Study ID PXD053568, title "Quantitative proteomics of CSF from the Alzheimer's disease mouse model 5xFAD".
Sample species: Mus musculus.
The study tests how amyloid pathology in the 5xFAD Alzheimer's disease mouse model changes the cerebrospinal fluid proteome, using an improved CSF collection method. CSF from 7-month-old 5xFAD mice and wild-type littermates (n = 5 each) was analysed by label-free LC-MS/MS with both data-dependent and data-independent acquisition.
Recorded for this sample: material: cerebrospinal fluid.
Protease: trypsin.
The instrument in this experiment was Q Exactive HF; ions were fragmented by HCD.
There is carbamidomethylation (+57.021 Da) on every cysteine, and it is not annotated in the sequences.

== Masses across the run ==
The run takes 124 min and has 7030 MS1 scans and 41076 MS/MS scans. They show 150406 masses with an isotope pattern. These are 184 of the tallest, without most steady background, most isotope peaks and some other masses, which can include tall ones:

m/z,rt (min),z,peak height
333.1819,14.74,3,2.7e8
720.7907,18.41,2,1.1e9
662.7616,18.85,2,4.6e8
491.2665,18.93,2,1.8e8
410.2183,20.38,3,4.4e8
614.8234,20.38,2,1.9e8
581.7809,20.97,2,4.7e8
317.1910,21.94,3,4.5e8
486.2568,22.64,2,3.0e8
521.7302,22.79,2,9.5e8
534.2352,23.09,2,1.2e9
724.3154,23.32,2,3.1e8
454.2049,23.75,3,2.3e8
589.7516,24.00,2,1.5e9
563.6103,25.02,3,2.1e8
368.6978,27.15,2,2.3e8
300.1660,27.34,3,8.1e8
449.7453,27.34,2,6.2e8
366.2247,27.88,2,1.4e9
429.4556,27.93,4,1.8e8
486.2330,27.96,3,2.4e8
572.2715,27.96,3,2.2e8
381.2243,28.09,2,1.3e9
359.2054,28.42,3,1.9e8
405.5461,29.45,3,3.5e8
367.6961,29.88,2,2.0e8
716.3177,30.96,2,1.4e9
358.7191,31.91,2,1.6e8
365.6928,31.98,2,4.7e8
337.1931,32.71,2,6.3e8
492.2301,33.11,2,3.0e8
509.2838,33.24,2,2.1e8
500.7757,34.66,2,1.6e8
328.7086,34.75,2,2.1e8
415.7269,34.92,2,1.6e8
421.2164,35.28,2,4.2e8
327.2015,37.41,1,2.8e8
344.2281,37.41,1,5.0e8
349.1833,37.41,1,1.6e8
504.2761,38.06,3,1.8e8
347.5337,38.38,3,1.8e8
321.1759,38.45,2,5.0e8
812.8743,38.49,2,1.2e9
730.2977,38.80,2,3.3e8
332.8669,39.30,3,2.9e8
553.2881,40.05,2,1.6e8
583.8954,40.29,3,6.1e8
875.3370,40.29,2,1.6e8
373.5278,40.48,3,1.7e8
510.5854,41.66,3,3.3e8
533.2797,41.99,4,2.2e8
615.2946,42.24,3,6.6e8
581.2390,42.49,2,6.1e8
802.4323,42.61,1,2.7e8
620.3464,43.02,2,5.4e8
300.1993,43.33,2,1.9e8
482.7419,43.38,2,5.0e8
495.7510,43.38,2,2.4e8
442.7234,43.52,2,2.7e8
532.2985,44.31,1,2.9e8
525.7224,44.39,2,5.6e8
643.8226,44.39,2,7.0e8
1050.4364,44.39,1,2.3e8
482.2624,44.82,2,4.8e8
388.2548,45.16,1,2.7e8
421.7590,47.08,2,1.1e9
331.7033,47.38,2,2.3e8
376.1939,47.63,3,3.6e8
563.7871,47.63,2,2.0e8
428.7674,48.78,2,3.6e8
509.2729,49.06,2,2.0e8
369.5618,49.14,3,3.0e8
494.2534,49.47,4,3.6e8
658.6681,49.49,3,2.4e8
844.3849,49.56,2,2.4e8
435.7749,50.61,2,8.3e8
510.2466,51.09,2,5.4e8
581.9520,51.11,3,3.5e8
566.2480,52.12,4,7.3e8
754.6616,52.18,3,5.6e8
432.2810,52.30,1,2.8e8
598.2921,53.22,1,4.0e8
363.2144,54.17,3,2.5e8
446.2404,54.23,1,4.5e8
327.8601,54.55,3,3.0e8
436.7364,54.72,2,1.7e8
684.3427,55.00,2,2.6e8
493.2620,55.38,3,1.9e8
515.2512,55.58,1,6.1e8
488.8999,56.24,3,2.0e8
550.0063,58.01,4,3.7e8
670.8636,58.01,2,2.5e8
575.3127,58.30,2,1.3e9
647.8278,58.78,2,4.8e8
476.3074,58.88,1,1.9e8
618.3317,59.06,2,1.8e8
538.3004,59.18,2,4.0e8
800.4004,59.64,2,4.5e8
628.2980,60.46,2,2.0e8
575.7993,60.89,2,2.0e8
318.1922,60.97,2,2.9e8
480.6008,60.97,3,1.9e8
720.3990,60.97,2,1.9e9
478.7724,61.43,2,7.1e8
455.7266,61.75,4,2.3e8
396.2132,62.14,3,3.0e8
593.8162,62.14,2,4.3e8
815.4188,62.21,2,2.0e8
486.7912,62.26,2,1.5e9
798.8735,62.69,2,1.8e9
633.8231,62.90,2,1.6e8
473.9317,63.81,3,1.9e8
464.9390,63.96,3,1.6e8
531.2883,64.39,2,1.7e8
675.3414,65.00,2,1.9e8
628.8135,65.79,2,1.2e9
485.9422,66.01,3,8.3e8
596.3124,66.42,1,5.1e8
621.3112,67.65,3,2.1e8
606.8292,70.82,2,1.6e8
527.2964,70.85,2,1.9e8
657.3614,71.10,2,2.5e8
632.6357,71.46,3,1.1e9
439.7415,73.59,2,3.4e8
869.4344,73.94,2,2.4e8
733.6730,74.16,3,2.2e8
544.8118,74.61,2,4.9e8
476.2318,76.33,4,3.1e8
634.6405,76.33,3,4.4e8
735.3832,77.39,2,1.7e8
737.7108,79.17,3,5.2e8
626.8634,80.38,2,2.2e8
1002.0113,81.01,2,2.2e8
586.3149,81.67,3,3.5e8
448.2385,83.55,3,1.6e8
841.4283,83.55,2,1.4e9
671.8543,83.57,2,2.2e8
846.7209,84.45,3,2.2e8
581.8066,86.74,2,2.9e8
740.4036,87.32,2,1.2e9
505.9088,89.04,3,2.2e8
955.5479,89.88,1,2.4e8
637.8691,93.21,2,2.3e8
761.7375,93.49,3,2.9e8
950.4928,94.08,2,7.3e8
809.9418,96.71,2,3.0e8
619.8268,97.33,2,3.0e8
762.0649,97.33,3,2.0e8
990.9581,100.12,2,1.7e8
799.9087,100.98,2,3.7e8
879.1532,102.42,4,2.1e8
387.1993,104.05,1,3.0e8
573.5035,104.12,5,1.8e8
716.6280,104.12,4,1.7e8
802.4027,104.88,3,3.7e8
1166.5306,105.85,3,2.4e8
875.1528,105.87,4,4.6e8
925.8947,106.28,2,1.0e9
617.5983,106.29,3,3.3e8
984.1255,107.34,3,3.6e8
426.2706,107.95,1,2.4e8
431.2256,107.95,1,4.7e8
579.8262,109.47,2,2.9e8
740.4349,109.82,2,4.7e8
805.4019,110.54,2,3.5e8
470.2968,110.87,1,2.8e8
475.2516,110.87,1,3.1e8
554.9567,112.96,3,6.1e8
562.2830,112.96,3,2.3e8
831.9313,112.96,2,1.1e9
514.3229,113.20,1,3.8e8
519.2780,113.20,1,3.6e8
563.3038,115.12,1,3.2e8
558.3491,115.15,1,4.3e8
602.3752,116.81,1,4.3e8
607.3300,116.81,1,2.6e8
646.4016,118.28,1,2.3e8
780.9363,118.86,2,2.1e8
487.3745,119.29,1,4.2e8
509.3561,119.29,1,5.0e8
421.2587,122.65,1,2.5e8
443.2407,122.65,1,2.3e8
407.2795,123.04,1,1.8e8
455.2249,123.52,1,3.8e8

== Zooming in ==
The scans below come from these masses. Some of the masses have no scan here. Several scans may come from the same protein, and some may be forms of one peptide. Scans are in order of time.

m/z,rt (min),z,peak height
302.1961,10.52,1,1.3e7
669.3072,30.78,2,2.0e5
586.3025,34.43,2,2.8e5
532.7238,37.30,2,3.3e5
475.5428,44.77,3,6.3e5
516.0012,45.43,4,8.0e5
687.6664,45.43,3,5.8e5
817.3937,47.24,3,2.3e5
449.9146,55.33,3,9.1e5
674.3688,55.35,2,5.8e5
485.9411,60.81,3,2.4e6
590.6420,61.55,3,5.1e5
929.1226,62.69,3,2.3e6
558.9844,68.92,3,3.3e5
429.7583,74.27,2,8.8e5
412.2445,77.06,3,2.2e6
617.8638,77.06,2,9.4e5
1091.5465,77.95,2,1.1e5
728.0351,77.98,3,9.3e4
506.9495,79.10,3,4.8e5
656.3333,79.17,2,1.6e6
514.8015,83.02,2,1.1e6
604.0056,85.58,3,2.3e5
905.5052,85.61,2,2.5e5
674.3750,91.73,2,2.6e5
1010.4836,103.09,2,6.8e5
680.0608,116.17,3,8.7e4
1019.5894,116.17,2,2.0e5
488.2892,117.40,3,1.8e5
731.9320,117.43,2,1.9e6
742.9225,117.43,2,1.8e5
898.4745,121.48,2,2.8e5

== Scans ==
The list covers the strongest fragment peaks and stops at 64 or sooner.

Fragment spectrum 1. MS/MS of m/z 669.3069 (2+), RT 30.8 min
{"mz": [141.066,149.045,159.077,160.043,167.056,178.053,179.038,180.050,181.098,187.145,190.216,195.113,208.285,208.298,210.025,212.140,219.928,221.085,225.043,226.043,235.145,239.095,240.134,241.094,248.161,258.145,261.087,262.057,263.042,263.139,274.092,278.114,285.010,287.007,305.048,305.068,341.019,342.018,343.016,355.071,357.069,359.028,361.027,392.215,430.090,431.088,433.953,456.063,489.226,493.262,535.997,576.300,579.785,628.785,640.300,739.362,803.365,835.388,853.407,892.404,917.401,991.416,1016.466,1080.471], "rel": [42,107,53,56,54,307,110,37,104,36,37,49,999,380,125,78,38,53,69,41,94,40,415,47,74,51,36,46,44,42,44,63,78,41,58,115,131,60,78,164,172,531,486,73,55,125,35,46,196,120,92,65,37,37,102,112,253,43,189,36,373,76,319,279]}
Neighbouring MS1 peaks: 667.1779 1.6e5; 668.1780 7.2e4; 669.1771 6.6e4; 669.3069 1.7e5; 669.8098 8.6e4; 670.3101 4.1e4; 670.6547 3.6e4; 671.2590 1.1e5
What each peak is: y2+ +TK (248.161) | y4+ +SG (392.215) | y5+ +T (493.262) | y6+ +M[Oxidation] (640.300) | y7+ +Y (803.365) | y8+ +N (917.401) | y9+ +Y (1080.471) | b2+ +GT (159.077) | b3+ +V (258.145) | y6-CH4SO+ (576.300) | y7-CH4SO+ (739.362) | y8-CH4SO+ (853.407) | y9-CH4SO+ (1016.466) | b2-H2O+ (141.066) | b3-H2O+ (240.134)
Candidate: GTVYNYM[Oxidation]TSGTK
Estimated confidence: 99%
From: Complement C5 (C5, P06684)

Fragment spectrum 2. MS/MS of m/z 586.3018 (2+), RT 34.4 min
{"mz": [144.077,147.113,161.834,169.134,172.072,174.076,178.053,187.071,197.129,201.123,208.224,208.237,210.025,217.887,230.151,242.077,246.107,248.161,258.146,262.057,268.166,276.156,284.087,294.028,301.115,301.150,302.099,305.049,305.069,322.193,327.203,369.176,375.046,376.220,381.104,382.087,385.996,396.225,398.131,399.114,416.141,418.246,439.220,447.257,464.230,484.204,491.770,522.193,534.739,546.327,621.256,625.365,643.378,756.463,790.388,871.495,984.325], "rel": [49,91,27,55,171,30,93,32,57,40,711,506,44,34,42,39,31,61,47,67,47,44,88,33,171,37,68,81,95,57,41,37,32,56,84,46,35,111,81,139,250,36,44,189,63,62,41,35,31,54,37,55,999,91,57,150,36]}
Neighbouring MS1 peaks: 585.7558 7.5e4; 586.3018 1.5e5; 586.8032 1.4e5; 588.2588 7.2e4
What each peak is: y1+ +K (147.113) | y2+ +T (248.161) | y3+ +Q (376.220) | y4+ +A (447.257) | y5+ +V (546.327) | y6+ +P (643.378) | y6++ (322.193) | y7+ +I (756.463) | y8+ +D (871.495) | b2+ +NG (172.072) | b3+ +E (301.115) | b4+ +D (416.141) | y2-H2O+ (230.151) | y6-H2O+ (625.365) | y9-H2O++ (491.770) | b3-NH3+ (284.087) | b4-H2O+ (398.131) | b4-NH3+ (399.114) | a2+ (144.077) | int(PV-CO) (169.134) | int(GE) (187.071) | int(PV) (197.129) | int(PVA) (268.166) | int(AQT) (301.150) | int(GED) (302.099) | int(PVAQ) (396.225)
Candidate: NGEDIPVAQTK
Estimated confidence: 99%
From: Receptor-type tyrosine-protein phosphatase kappa (Ptprk, P35822)

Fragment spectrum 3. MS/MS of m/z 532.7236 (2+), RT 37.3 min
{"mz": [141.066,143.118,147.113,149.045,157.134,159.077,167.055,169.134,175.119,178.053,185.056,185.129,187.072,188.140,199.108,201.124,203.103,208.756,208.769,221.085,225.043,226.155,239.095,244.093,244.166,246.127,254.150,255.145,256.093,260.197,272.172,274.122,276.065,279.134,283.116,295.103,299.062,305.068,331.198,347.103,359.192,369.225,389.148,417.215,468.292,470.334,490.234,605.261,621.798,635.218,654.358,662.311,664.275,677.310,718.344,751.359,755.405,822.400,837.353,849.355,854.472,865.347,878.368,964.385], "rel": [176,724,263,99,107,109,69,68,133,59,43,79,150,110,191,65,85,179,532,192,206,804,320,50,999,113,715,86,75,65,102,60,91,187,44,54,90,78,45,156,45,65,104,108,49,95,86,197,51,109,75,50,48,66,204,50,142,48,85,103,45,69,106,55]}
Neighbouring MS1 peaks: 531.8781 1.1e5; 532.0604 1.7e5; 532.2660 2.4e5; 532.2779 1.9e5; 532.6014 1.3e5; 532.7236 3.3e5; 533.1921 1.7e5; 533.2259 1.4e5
What each peak is: y1+ +K (147.113) | y2+ +P (244.166) | y3+ +D (359.192) | y4+ +M (490.234) | y5+ +D (605.261) | y6+ +L (718.344) | y7+ +C (878.368) | b2+ +AD (187.072) | b3+ +C (347.103) | y2-H2O+ (226.155) | a2+ (159.077) | int(DCL) (389.148)
Candidate: ADCLDMDPK
Estimated confidence: 99%
From: Receptor-type tyrosine-protein phosphatase kappa (Ptprk, P35822)

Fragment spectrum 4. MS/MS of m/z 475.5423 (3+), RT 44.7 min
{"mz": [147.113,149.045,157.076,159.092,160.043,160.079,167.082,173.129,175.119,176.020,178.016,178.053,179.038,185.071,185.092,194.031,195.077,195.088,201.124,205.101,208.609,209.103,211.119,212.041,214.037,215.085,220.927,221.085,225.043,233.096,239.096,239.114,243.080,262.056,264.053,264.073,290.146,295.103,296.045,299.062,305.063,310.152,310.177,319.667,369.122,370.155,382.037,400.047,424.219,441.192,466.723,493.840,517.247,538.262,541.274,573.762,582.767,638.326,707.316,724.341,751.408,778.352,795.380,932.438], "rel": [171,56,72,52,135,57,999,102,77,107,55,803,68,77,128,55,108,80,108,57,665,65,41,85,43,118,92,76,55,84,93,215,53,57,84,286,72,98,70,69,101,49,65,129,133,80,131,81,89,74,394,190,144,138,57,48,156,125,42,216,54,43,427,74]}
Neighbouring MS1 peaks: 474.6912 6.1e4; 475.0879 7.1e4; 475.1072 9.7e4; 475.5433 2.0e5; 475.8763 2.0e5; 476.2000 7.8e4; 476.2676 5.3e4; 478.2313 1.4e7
What each peak is: y1+ +K (147.113) | y2+ +Y (310.177) | y3+ +N (424.219) | y4+ +N (538.262) | y5+ +W (724.341) | y6+ +A (795.380) | y7+ +H (932.438) | y7++ (466.723) | y8++ +T (517.247) | y9++ +M (582.767) | y5-NH3+ (707.316) | y6-NH3+ (778.352) | y9-H2O++ (573.762) | b2-H2O+ (243.080) | a2+ (233.096) | int(THA) (310.152) | int(MTH) (370.155) | int(MTHA) (441.192) | Imm-W (159.092)
Candidate: EMMTHAWNNYK
Estimated confidence: 99%
From: Mannosyl-oligosaccharide 1,2-alpha-mannosidase IA (Man1a1, P45700)

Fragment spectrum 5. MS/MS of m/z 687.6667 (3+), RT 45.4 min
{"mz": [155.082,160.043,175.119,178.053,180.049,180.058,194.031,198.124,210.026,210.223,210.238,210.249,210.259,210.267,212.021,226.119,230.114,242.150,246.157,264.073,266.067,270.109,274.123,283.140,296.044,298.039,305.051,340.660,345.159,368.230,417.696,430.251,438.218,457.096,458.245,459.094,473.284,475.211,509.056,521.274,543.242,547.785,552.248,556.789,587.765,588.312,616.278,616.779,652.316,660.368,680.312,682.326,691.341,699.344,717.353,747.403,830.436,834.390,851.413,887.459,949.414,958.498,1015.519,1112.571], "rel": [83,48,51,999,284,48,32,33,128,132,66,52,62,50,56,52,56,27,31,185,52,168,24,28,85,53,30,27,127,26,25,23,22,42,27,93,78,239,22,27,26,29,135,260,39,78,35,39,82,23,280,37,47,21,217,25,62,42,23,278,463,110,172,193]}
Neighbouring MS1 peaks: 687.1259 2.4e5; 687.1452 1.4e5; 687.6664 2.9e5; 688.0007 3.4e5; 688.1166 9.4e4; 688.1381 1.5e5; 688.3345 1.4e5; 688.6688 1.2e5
What each peak is: y1+ +R (175.119) | y2+ +A (246.157) | y4+ +NL (473.284) | y5+ +D (588.312) | y6+ +E (717.353) | y7+ +L (830.436) | y8+ +G (887.459) | y9+ +A (958.498) | y10+ +G (1015.519) | y11+ +P (1112.571) | y11++ (556.789) | y14++ +PGD (691.341) | b4+ (552.248) | b6+ +GA (680.312) | b6++ (340.660) | b8+ +PG (834.390) | b8++ (417.696) | b9+ +D (949.414) | b9++ (475.211) | b12++ +PGA (587.765) | b13++ +G (616.278) | y6-H2O+ (699.344) | y11-H2O++ (547.785) | b11-H2O++ (543.242) | a6+ (652.316) | int(PG) (155.082) | int(GAP) (226.119) | int(AGL) (242.150) | int(PGD) (270.109) | int(GAPG) (283.140) | b13++ isotope (616.779)
Candidate: HREEGAPGDPGAGLEDNLAR
Estimated confidence: 99%
From: Mannosyl-oligosaccharide 1,2-alpha-mannosidase IA (Man1a1, P45700)

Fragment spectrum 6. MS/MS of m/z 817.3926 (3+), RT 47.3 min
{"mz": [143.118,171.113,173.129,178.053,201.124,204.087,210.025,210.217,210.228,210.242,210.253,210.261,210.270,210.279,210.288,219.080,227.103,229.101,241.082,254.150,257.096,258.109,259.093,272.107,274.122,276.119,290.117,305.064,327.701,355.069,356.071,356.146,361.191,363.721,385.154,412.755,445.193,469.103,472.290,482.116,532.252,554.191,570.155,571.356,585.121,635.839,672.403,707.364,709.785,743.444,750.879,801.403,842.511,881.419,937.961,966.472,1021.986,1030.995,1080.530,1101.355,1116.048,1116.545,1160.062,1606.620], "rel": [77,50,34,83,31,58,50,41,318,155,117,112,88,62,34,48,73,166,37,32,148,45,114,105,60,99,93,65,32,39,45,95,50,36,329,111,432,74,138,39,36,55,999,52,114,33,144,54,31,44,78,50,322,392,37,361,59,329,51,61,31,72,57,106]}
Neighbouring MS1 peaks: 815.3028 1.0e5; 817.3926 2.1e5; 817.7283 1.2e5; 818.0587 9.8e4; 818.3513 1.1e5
What each peak is: y14++ (707.364) | y15++ +S (750.879) | y16++ +T (801.403) | y17++ +C (881.419) | y18++ +I (937.961) | y19++ +G (966.472) | y20++ +E (1030.995) | y21++ +V (1080.530) | y22++ +A (1116.048) | b2+ +MS (219.080) | b3+ +A (290.117) | y20-H2O++ (1021.986) | b3-H2O+ (272.107) | y22++ isotope (1116.545)
Candidate: MSAVEGICTSGSSAASLHTSRPSR as its M+1 isotope
Estimated confidence: 90%
From: Complement C5 (C5, P06684)

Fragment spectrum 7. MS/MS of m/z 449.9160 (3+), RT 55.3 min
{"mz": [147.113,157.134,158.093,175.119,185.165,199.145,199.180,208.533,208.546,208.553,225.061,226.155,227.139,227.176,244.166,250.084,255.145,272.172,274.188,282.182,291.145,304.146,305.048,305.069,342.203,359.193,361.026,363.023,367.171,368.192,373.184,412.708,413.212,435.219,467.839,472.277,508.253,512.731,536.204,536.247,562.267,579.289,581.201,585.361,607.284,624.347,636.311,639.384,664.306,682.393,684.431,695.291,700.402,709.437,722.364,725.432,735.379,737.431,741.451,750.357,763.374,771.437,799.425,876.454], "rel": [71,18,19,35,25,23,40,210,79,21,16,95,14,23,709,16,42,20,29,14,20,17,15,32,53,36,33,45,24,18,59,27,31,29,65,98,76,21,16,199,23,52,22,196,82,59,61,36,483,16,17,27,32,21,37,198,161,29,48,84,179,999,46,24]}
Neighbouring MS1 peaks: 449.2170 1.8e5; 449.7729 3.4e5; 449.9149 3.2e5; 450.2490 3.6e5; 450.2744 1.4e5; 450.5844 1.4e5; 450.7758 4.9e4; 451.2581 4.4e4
What each peak is: y1+ +K (147.113) | y2+ +P (244.166) | y3+ +D (359.193) | y4+ +L (472.277) | y5+ +I (585.361) | y6+ +V (684.431) | y7+ +G (741.451) | b3+ +RES (373.184) | b4+ +Y (536.247) | b5+ +A (607.284) | b5++ (304.146) | b6+ +G (664.306) | b7+ +V (763.374) | b8+ +I (876.454) | y2-H2O+ (226.155) | y2-NH3+ (227.139) | a4+ (508.253) | a5+ (579.289) | a6+ (636.311) | a7+ (735.379) | int(IL-CO) (199.180) | int(IL) (227.176) | int(ILD) (342.203)
Candidate: RESYAGVILDPK
Estimated confidence: 99%
From: Complement C5 (C5, P06684)

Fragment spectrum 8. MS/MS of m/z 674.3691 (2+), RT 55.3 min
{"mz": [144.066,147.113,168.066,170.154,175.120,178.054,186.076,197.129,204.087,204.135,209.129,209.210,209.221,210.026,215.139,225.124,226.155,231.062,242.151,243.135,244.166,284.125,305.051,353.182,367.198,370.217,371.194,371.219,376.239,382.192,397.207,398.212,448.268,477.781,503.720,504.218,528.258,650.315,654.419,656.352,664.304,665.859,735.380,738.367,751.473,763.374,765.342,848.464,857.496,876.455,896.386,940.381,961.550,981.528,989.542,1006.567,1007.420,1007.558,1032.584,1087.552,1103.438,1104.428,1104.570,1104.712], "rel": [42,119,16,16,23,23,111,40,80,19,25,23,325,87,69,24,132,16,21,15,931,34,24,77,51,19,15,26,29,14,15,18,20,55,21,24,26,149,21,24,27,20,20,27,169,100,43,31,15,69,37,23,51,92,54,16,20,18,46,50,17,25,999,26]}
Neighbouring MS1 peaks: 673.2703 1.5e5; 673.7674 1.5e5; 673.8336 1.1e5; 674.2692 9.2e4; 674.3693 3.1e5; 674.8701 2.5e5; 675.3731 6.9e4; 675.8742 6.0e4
Same neutral mass as scan 7, in a different charge state and at about the same time. Shared peaks include scan 7's b6+, b7+, b8+, y1+ and y2+.
What each peak is: y1+ +K (147.113) | y2+ +P (244.166) | b6+ (664.304) | b7+ +V (763.374) | b7++ (382.192) | b8+ +I (876.455) | b9+ +L (989.542) | b10+ +D (1104.570) | y2-H2O+ (226.155) | b10-NH3+ (1087.552) | a7+ (735.380) | a8+ (848.464) | a9+ (961.550) | prec-NH3++ (665.859)
Candidate: RESYAGVILDPK
Estimated confidence: 99%
From: Complement C5 (C5, P06684)

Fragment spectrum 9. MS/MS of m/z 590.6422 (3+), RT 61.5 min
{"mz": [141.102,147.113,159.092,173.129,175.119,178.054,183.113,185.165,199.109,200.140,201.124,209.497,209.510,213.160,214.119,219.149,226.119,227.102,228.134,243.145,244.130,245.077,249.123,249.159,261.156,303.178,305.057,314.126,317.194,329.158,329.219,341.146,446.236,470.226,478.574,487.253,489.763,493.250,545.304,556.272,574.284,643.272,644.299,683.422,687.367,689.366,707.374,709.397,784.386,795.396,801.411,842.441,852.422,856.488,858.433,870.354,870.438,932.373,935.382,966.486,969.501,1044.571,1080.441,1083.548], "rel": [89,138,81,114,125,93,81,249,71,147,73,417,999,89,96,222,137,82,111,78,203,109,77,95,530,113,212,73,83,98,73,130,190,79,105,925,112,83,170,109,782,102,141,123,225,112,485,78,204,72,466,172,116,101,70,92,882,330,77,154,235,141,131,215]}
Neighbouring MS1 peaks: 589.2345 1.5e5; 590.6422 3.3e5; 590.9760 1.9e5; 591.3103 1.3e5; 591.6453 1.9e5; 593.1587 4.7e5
What each peak is: y1+ +K (147.113) | y2+ +N (261.156) | y4+ +PE (487.253) | y4++ (244.130) | y5+ +S (574.284) | y6+ +L (687.367) | y7+ +N (801.411) | b3+ +KVT (329.219) | b7+ (707.374) | b8+ +Y (870.438) | b9+ +V (969.501) | b10+ +N (1083.548) | y2-H2O+ (243.145) | y4-NH3+ (470.226) | y5-H2O+ (556.272) | y7-NH3+ (784.386) | b5-H2O+ (545.304) | b7-H2O+ (689.366) | b8-H2O+ (852.422) | a8+ (842.441) | int(VT-CO) (173.129) | int(VT-H2O) (183.113) | int(PE-CO) (199.109) | int(NL-CO) (200.140) | int(VT) (201.124) | int(VN) (214.119) | int(PE) (227.102) | int(NL) (228.134) | int(TF) (249.123) | int(PEN) (341.146)
Candidate: KVTFSSGYVNLSPENK
Estimated confidence: 99%
From: Complement C5 (C5, P06684)

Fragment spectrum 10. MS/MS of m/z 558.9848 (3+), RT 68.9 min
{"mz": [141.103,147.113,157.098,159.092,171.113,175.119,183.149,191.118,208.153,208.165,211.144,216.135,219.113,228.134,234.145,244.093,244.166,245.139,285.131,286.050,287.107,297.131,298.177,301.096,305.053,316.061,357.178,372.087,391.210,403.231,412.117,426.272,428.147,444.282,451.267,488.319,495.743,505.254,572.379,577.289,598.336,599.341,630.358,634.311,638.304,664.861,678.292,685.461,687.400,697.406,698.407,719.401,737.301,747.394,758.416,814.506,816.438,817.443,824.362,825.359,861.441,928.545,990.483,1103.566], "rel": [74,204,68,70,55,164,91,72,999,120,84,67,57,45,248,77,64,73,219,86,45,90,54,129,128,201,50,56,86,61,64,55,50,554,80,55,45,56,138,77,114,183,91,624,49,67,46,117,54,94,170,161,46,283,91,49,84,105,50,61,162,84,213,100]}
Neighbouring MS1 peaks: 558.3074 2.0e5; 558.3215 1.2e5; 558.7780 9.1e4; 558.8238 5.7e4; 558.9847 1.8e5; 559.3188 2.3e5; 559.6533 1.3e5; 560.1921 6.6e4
What each peak is: y1+ +K (147.113) | y2+ +S (234.145) | y4+ +PI (444.282) | y5+ +K (572.379) | y6+ +L (685.461) | y7+ +E (814.506) | y8+ +N (928.545) | b3+ +RYA (391.210) | b4+ +W (577.289) | b5+ +G (634.311) | b6+ +L (747.394) | b7+ +N (861.441) | b8+ +E (990.483) | b8++ (495.743) | b9+ +L (1103.566) | b11++ +KP (664.861) | y2-H2O+ (216.135) | y4-H2O+ (426.272) | a6+ (719.401) | int(PIS) (298.177) | int(LNE) (357.178) | Imm-W (159.092)
Candidate: RYAWGLNELKPISK
Estimated confidence: 99%
From: Mannosyl-oligosaccharide 1,2-alpha-mannosidase IA (Man1a1, P45700)

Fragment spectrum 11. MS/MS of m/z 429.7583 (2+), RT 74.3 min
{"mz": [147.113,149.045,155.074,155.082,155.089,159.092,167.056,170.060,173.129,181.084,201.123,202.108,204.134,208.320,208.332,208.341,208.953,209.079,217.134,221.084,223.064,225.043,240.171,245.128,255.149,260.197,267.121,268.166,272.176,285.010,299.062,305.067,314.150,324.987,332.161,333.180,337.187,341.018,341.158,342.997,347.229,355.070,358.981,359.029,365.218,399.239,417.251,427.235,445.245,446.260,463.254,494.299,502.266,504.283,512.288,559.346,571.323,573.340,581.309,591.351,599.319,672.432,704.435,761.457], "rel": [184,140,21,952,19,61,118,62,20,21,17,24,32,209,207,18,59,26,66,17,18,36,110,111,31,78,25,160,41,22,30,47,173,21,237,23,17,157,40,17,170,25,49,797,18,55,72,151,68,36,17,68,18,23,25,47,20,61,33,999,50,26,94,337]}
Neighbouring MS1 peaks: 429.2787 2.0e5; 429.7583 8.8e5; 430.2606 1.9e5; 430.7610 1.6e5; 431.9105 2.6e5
What each peak is: y1+ +K (147.113) | y2+ +I (260.197) | y3+ +S (347.229) | y4+ +F (494.299) | y5+ +P (591.351) | y6+ +I (704.435) | y7+ +G (761.457) | b2+ +PG (155.082) | b3+ +I (268.166) | b4+ +P (365.218) | b5+ +F (512.288) | b6+ +S (599.319) | y5-H2O+ (573.340) | b6-H2O+ (581.309) | a3+ (240.171) | a6+ (571.323) | int(SI-CO) (173.129) | int(SI) (201.123) | int(PF-CO) (217.134) | int(PF) (245.128) | int(PFS-H2O) (314.150) | int(PFS) (332.161) | int(IPFS) (445.245)
Candidate: PGIPFSIK
Estimated confidence: 99%
From: Complement C5 (C5, P06684)

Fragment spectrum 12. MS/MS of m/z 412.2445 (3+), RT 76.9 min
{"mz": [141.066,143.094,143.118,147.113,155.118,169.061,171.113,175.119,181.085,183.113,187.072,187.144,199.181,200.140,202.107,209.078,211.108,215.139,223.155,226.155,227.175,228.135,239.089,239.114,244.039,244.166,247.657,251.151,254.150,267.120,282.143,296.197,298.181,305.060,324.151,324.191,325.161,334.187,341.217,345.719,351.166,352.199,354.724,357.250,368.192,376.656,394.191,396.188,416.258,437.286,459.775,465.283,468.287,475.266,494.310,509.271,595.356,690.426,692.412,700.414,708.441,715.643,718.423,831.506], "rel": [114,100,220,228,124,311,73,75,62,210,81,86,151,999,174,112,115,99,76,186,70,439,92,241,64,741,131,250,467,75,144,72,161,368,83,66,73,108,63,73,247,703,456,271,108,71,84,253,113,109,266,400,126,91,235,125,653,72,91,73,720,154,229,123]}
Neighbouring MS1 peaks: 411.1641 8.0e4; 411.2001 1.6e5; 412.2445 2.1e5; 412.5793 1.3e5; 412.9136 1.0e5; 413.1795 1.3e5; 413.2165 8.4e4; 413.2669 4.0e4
What each peak is: y1+ +K (147.113) | y2+ +P (244.166) | y3+ +L (357.250) | y4+ +H (494.310) | y4++ (247.657) | y5+ +T (595.356) | y5++ (298.181) | y6+ +L (708.441) | y6++ (354.724) | y8++ +NI (468.287) | b2+ +EG (187.072) | y2-H2O+ (226.155) | y6-H2O+ (690.426) | y6-H2O++ (345.719) | y8-NH3++ (459.775) | b2-H2O+ (169.061) | b3-H2O+ (282.143) | b4-H2O+ (396.188) | b5-H2O+ (509.271) | int(LTH-H2O) (334.187) | int(INI) (341.217) | int(LTH) (352.199) | int(ILTH) (465.283)
Candidate: EGINILTHLPK
Estimated confidence: 99%
From: Complement C5 (C5, P06684)

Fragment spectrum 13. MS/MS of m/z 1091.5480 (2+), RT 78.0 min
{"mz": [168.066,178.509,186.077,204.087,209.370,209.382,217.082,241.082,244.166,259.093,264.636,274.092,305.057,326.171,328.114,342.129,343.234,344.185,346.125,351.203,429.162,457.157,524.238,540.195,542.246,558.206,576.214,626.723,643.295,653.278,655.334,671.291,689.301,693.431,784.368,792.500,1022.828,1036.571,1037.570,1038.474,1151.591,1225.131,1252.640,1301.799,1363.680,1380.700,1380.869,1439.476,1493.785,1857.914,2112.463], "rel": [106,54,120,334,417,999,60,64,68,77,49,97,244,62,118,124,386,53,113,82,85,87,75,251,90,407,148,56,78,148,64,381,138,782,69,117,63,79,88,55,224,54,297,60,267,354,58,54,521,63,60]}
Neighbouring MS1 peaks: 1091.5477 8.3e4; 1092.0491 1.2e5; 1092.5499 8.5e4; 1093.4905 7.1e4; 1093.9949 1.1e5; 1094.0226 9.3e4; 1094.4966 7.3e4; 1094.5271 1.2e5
What each peak is: y3+ +PVK (343.234) | y7+ (693.431) | y8+ +V (792.500) | y10+ +ED (1036.571) | y11+ +D (1151.591) | y12+ +T (1252.640) | y13+ +Q (1380.700) | y14+ +I (1493.785) | b2+ +ES (217.082) | b3+ +E (346.125) | b5+ +ET (576.214) | b6+ +I (689.301) | y13-NH3+ (1363.680) | b3-H2O+ (328.114) | b4-H2O+ (457.157) | b5-H2O+ (558.206) | b6-H2O+ (671.291) | b7-H2O+ (784.368) | int(EE-H2O) (241.082) | int(EE) (259.093) | int(ETI-H2O) (326.171) | int(ETI) (344.185) | int(VPGP) (351.203) | y10+ isotope (1037.570)
Candidate: ESEETIIQTDEDVPGPVPVK
Estimated confidence: 99%
From: Receptor-type tyrosine-protein phosphatase kappa (Ptprk, P35822)

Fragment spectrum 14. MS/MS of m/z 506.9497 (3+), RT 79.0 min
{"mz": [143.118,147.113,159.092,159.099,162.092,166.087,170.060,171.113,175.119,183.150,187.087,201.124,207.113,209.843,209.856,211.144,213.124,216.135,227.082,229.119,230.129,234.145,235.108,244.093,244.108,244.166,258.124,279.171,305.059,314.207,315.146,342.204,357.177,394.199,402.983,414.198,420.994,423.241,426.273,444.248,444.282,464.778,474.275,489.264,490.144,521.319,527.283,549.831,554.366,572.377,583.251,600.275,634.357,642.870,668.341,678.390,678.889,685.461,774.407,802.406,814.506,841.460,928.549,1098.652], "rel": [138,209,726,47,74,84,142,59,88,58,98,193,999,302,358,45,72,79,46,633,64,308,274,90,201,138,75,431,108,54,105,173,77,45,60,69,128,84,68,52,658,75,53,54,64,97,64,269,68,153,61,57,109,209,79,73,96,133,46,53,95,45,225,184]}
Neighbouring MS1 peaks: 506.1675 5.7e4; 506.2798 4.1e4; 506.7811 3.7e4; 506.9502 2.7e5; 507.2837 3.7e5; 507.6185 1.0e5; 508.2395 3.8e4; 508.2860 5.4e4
Compared with scan 10, the neutral mass is about 156.11 Da lighter. Shared peaks include that scan's y1+, y2+, y4+, y5+, y6+, y7+ and y8+. Shifted by that mass: that scan's b3+ to 235.108 (b2+ here).
What each peak is: y1+ +K (147.113) | y2+ +S (234.145) | y4+ +PI (444.282) | y5+ +K (572.377) | y6+ +L (685.461) | y7+ +E (814.506) | y8+ +N (928.549) | y8++ (464.778) | y9++ +L (521.319) | y10+ +G (1098.652) | y10++ (549.831) | y11++ +W (642.870) | y12++ +A (678.390) | b2+ +YA (235.108) | y2-H2O+ (216.135) | y4-H2O+ (426.273) | y5-H2O+ (554.366) | a2+ (207.113) | int(GL-CO) (143.118) | int(GL) (171.113) | int(PI-CO) (183.150) | int(IS) (201.124) | int(PI) (211.144) | int(AW-CO) (230.129) | int(NE) (244.093) | int(WG) (244.108) | int(AW) (258.124) | int(AWG) (315.146) | int(LNE) (357.177) | int(GLNE) (414.198) | Imm-W (159.092) | y12++ isotope (678.889)
Candidate: YAWGLNELKPISK
Estimated confidence: 99%
From: Mannosyl-oligosaccharide 1,2-alpha-mannosidase IA (Man1a1, P45700)

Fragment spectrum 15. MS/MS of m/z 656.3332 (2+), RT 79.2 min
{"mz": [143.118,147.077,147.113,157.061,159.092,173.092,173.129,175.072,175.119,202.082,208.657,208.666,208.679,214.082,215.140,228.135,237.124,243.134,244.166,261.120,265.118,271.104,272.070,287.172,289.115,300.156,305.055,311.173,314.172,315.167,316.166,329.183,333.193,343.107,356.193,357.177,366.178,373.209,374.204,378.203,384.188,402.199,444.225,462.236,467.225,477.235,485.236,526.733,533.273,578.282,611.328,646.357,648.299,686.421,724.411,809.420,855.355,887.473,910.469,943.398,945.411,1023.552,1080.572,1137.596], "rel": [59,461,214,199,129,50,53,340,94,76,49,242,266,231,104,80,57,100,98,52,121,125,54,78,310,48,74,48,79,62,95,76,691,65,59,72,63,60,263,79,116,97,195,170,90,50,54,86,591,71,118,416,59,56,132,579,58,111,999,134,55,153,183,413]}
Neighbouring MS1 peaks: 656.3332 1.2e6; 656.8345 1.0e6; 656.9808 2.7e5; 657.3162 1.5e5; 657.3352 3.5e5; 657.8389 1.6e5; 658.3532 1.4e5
What each peak is: y1+ +K (147.113) | y2+ +W (333.193) | y3+ +E (462.236) | y4+ +A (533.273) | y5+ +I (646.357) | y6+ +Y (809.420) | y7+ +T (910.469) | y8+ +L (1023.552) | y9+ +G (1080.572) | y10+ +G (1137.596) | b2+ +SS (175.072) | b4+ +GG (289.115) | b5+ +L (402.199) | y2-NH3+ (316.166) | y3-H2O+ (444.225) | b2-H2O+ (157.061) | b3-H2O+ (214.082) | b4-H2O+ (271.104) | b5-H2O+ (384.188) | b6-H2O+ (485.236) | b7-H2O+ (648.299) | a2+ (147.077) | a4+ (261.120) | a5+ (374.204) | int(SGG) (202.082) | int(LT) (215.140) | int(GGL) (228.135) | int(TY-CO) (237.124) | int(TY) (265.118) | int(IAE) (314.172) | int(SGGL) (315.167) | int(GGLT) (329.183) | int(LTY) (378.203) | int(YIAE) (477.235) | Imm-W (159.092)
Candidate: SSGGLTYIAEWK
Estimated confidence: 99%
From: Mannosyl-oligosaccharide 1,2-alpha-mannosidase IA (Man1a1, P45700)

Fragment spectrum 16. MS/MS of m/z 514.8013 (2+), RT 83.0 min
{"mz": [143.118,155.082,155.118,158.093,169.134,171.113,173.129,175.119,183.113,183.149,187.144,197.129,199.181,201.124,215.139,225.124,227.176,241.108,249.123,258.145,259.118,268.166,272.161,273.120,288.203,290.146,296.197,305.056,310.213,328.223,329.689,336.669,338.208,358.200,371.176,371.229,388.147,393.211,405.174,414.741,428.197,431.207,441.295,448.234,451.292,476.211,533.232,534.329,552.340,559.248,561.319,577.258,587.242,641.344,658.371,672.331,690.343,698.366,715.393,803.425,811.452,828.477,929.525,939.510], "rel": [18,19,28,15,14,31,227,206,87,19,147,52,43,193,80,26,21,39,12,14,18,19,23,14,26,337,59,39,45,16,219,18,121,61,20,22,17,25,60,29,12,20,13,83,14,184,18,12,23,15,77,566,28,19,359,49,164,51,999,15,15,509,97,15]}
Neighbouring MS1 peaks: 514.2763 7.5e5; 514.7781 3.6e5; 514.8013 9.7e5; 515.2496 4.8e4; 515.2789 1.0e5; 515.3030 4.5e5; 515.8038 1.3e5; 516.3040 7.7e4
What each peak is: y1+ +R (175.119) | y2+ +I (288.203) | y3+ +C (448.234) | y4+ +L (561.319) | y5+ +P (658.371) | y5++ (329.689) | y6+ +G (715.393) | y6++ (358.200) | y7+ +I (828.477) | y7++ (414.741) | y8+ +T (929.525) | b2+ +VT (201.124) | b4+ +IG (371.229) | y1-NH3+ (158.093) | y3-NH3+ (431.207) | y5-NH3+ (641.344) | y6-NH3+ (698.366) | y7-NH3+ (811.452) | b2-H2O+ (183.113) | b3-H2O+ (296.197) | a2+ (173.129) | int(IG-CO) (143.118) | int(GP) (155.082) | int(IG) (171.113) | int(TI-CO) (187.144) | int(TI-H2O) (197.129) | int(TI) (215.139) | int(IGP) (268.166) | int(TIG) (272.161) | int(PLC) (371.176) | int(GPLC) (428.197)
Candidate: VTIGPLCIR
Estimated confidence: 99%
From: Complement C5 (C5, P06684)

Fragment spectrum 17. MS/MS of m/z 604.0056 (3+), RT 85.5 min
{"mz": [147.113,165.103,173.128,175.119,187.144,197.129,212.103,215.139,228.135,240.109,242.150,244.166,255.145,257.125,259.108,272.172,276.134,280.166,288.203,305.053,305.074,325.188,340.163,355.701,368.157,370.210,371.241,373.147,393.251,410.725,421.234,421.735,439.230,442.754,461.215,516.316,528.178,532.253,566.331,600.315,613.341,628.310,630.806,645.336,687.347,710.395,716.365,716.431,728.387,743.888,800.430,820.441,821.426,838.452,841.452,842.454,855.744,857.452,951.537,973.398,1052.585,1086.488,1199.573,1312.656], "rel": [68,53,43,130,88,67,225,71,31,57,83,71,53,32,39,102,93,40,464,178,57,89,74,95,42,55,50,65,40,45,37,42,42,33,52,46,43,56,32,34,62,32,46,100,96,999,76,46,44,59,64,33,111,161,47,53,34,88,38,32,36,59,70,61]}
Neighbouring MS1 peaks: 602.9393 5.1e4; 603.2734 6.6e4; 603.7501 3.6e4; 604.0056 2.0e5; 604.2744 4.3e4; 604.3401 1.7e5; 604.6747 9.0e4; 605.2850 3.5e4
What each peak is: y1+ +R (175.119) | y2+ +P (272.172) | y3+ +V (371.241) | y5+ +NQ (613.341) | y6+ +P (710.395) | y6++ (355.701) | y7+ +Q (838.452) | y8+ +L (951.537) | y9+ +T (1052.585) | b2+ +FQ (276.134) | b4+ +NA (461.215) | b5+ +A (532.253) | b6+ +L (645.336) | y2-NH3+ (255.145) | y7-NH3+ (821.426) | b2-NH3+ (259.108) | b3-NH3+ (373.147) | b6-NH3+ (628.310) | b8-H2O+ (841.452) | int(LT-CO) (187.144) | int(VP) (197.129) | int(PN) (212.103) | int(LT) (215.139) | int(QV) (228.135) | int(LQ) (242.150) | int(NAA) (257.125) | int(QVP) (325.188) | int(QPN) (340.163) | int(NAAL) (370.210) | int(PNQV) (439.230)
Candidate: FQNAALLTLQPNQVPR
Estimated confidence: 99%
From: Complement C5 (C5, P06684)

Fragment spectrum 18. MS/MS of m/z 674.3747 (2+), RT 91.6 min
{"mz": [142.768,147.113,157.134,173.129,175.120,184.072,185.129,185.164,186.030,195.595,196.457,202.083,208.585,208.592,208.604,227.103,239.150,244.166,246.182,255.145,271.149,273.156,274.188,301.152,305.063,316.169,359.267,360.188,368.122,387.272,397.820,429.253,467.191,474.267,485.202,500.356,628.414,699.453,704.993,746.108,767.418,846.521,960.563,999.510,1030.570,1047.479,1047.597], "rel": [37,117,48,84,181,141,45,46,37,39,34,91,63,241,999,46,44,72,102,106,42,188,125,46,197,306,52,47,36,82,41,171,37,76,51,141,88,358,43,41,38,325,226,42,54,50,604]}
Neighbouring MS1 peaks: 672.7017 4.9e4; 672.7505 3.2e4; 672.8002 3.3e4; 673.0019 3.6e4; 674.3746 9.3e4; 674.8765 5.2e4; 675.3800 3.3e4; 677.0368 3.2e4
What each peak is: y1+ +R (175.120) | y2+ +V (274.188) | y3+ +I (387.272) | y4+ +L (500.356) | y5+ +Q (628.414) | y6+ +A (699.453) | y7+ +F (846.521) | y8+ +N (960.563) | y9+ +S (1047.597) | b3+ +GSG (202.083) | b4+ +V (301.152) | y9-NH3+ (1030.570) | b3-H2O+ (184.072) | b6-NH3+ (485.202) | a4+ (273.156)
Candidate: GSGVSNFAQLIVR
Estimated confidence: 99%
From: Receptor-type tyrosine-protein phosphatase kappa (Ptprk, P35822)

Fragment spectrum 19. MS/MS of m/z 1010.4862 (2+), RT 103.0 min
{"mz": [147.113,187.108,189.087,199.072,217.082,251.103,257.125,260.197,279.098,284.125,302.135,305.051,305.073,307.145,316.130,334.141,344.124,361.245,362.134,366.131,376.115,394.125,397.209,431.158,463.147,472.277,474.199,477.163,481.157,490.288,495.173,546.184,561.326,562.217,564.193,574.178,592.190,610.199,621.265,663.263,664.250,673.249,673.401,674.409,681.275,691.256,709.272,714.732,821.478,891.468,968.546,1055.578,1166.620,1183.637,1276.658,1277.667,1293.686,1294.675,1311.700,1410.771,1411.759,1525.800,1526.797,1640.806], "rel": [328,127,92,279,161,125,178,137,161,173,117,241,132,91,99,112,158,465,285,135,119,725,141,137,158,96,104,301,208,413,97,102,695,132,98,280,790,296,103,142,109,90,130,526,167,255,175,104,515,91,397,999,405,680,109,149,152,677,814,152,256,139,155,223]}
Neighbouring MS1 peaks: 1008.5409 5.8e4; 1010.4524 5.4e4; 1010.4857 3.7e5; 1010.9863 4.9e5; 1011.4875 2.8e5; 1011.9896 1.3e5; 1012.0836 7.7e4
What each peak is: y1+ +K (147.113) | y2+ +L (260.197) | y3+ +T (361.245) | y4+ +E (490.288) | y5+ +A (561.326) | y6+ +L (674.409) | y7+ +F (821.478) | y8+ +F (968.546) | y9+ +S (1055.578) | y10+ +Q (1183.637) | y11+ +Q (1311.700) | y12+ +V (1410.771) | y13+ +D (1525.800) | y14+ +D (1640.806) | b2+ +ES (217.082) | b4+ +YD (495.173) | b5+ +D (610.199) | b6+ +V (709.272) | y4-H2O+ (472.277) | y10-NH3+ (1166.620) | y11-H2O+ (1293.686) | y11-NH3+ (1294.675) | b2-H2O+ (199.072) | b3-H2O+ (362.134) | b4-H2O+ (477.163) | b5-H2O+ (592.190) | b6-H2O+ (691.256) | a2+ (189.087) | a6+ (681.275) | int(SY) (251.103) | int(QQ) (257.125) | int(YD) (279.098) | int(AET-H2O) (284.125) | int(AET) (302.135) | int(SYD) (366.131) | int(YDD) (394.125) | int(SYDD) (481.157) | y13+ isotope (1526.797)
Candidate: ESYDDVQQSFFLAETLK
Estimated confidence: 99%
From: Mannosyl-oligosaccharide 1,2-alpha-mannosidase IA (Man1a1, P45700)

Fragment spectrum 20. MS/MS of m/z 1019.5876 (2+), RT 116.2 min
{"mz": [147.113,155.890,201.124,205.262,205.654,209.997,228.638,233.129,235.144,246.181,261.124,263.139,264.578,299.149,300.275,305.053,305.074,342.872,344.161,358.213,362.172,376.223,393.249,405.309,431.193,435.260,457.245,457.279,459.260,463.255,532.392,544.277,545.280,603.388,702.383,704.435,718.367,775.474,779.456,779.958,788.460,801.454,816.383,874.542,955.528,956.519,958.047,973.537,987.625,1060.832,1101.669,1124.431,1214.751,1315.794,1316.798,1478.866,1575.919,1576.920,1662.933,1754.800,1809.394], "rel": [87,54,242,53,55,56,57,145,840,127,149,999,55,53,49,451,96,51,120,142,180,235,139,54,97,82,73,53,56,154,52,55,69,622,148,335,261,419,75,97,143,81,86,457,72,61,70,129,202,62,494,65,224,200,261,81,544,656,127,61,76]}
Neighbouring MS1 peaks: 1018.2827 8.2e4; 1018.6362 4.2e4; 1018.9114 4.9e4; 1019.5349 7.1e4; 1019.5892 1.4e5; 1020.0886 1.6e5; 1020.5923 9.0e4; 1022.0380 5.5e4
What each peak is: y1+ +K (147.113) | y2+ +V (246.181) | y3+ +F (393.249) | y5+ +PL (603.388) | y6+ +T (704.435) | y7+ +A (775.474) | y8+ +V (874.542) | y9+ +L (987.625) | y10+ +N (1101.669) | y11+ +L (1214.751) | y12+ +T (1315.794) | y13+ +Y (1478.866) | y14+ +P (1575.919) | y14++ (788.460) | b2+ +YV (263.139) | b3+ +L (376.223) | b4+ +S (463.255) | y14-H2O++ (779.456) | b3-H2O+ (358.213) | a2+ (235.144) | a4+ (435.260) | int(LS) (201.124) | int(PY-CO) (233.129) | int(PY) (261.124) | int(PYT-H2O) (344.161) | int(PYT) (362.172) | int(PLFV) (457.279) | int(TPLF) (459.260) | int(PYTLNL) (702.383) | y14-H2O++ isotope (779.958) | y12+ isotope (1316.798) | y14+ isotope (1576.920)
Candidate: YVLSPYTLNLVATPLFVK
Estimated confidence: 99%
From: Complement C5 (C5, P06684)

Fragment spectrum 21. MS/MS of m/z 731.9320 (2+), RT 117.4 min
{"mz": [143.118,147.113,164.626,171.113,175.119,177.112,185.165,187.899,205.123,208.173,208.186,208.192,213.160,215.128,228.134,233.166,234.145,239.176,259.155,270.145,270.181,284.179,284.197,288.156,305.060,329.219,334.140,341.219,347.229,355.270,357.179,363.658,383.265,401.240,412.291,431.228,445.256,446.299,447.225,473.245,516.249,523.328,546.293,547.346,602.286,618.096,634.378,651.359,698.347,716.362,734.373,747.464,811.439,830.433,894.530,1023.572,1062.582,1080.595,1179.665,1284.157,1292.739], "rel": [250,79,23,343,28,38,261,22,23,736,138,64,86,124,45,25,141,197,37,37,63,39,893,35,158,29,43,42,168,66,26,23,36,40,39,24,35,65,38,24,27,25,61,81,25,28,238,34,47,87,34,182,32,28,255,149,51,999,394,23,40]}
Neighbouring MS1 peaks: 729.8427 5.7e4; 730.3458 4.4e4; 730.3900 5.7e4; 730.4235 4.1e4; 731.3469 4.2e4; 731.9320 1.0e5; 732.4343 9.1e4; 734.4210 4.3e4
What each peak is: y1+ +K (147.113) | y2+ +S (234.145) | y3+ +L (347.229) | y4+ +V (446.299) | y5+ +T (547.346) | y6+ +S (634.378) | y7+ +L (747.464) | y8+ +F (894.530) | y9+ +E (1023.572) | y10+ +G (1080.595) | y11+ +V (1179.665) | y12+ +L (1292.739) | b2+ +GL (171.113) | b3+ +L (284.197) | b4+ +V (383.265) | y3-H2O+ (329.219) | y10-H2O+ (1062.582) | a2+ (143.118) | a4+ (355.270) | int(LV-CO) (185.165) | int(LV) (213.160) | int(STV-H2O) (270.145) | int(LVG) (270.181) | int(STV) (288.156) | int(GEF) (334.140) | int(LSTV) (401.240) | int(GEFL) (447.225)
Candidate: GLLVGEFLSTVLSK
Estimated confidence: 99%
From: Complement C5 (C5, P06684)

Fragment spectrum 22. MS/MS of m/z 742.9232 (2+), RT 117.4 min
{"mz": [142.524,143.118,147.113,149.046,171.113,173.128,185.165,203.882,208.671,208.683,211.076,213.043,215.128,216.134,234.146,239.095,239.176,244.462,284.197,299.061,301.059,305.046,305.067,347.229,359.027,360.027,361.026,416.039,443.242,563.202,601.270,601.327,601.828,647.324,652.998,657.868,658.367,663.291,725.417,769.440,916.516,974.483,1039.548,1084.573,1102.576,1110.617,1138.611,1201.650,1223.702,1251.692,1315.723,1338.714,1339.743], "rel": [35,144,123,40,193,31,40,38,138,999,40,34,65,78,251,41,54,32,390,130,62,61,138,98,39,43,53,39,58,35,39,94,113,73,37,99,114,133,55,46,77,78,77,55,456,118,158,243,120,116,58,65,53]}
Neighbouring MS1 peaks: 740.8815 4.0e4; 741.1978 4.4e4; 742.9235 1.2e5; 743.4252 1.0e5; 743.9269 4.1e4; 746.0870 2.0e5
What each peak is: nothing assigned
Candidate: unknown

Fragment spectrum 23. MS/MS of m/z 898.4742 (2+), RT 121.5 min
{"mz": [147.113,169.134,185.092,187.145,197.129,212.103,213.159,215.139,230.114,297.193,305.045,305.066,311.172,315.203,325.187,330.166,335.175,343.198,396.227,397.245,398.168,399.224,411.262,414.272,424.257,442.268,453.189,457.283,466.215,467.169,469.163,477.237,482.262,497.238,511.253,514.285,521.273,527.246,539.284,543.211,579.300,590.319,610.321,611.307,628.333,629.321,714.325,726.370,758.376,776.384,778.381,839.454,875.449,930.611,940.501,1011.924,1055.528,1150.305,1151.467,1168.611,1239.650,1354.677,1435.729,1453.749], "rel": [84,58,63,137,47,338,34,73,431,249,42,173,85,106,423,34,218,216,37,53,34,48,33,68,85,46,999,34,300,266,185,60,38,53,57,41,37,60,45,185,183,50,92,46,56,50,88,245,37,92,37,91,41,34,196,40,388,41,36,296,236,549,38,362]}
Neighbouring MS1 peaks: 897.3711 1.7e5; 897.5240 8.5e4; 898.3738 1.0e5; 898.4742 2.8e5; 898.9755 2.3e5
What each peak is: y1+ +K (147.113) | y3+ +GM (335.175) | y4+ +M (466.215) | y5+ +I (579.300) | y6+ +F (726.370) | y7+ +L (839.454) | y8+ +T (940.501) | y9+ +D (1055.528) | y10+ +L (1168.611) | y11+ +A (1239.650) | y12+ +D (1354.677) | y13+ +V (1453.749) | b3+ +GAT (230.114) | b4+ +I (343.198) | b5+ +V (442.268) | b7+ +DA (628.333) | y13-H2O+ (1435.729) | b3-H2O+ (212.103) | b4-H2O+ (325.187) | b5-H2O+ (424.257) | b6-H2O+ (539.284) | b7-H2O+ (610.321) | a4+ (315.203) | a5+ (414.272) | int(TI-CO) (187.145) | int(TI-H2O) (197.129) | int(IV) (213.159) | int(TI) (215.139) | int(LDT) (330.166) | int(IVDA) (399.224) | int(DTLF) (477.237)
Candidate: GATIVDALDTLFIMGMK
Estimated confidence: 99%
From: Mannosyl-oligosaccharide 1,2-alpha-mannosidase IA (Man1a1, P45700)

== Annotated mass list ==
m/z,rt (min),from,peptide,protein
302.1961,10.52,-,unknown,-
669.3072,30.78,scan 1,GTVYNYM[Oxidation]TSGTK,C5
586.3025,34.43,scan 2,NGEDIPVAQTK,Ptprk
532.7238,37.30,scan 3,ADCLDMDPK,Ptprk
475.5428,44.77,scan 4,EMMTHAWNNYK,Man1a1
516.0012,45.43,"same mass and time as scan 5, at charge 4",HREEGAPGDPGAGLEDNLAR,Man1a1
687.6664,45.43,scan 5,HREEGAPGDPGAGLEDNLAR,Man1a1
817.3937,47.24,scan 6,MSAVEGICTSGSSAASLHTSRPSR as its M+1 isotope,C5
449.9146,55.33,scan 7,RESYAGVILDPK,C5
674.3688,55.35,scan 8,RESYAGVILDPK,C5
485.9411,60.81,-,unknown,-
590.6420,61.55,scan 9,KVTFSSGYVNLSPENK,C5
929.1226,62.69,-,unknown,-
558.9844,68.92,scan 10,RYAWGLNELKPISK,Man1a1
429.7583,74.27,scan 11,PGIPFSIK,C5
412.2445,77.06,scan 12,EGINILTHLPK,C5
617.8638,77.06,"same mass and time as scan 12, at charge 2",EGINILTHLPK,C5
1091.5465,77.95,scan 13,ESEETIIQTDEDVPGPVPVK,Ptprk
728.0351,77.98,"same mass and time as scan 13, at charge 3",ESEETIIQTDEDVPGPVPVK,Ptprk
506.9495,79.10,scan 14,YAWGLNELKPISK,Man1a1
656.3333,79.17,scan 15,SSGGLTYIAEWK,Man1a1
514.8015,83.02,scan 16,VTIGPLCIR,C5
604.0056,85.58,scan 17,FQNAALLTLQPNQVPR,C5
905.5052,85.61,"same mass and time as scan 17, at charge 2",FQNAALLTLQPNQVPR,C5
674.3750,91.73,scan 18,GSGVSNFAQLIVR,Ptprk
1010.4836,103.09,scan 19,ESYDDVQQSFFLAETLK,Man1a1
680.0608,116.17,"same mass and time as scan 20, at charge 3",YVLSPYTLNLVATPLFVK,C5
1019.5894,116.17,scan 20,YVLSPYTLNLVATPLFVK,C5
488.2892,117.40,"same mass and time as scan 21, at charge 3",GLLVGEFLSTVLSK,C5
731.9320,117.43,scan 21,GLLVGEFLSTVLSK,C5
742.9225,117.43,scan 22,unknown,-
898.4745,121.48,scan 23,GATIVDALDTLFIMGMK,Man1a1

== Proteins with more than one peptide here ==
- Scans 1, 6, 7, 8, 9, 11, 12, 16, 17, 20 and 21: 10 peptides of Complement C5 (C5, P06684). These scans cover residues 63-94, 347-372, 722-730, 847-858, 863-886, 940-951 and 985-1009 of its 1680 residues.
- Scans 2, 3, 13 and 18: 4 peptides of Receptor-type tyrosine-protein phosphatase kappa (Ptprk, P35822). These scans cover residues 233-243, 276-288, 439-447 and 476-495 of its 1457 residues.
- Scans 4, 5, 10, 14, 15, 19 and 23: 7 peptides of Mannosyl-oligosaccharide 1,2-alpha-mannosidase IA (Man1a1, P45700). These scans cover residues 106-125, 203-227, 240-256, 454-465 and 598-614 of its 655 residues.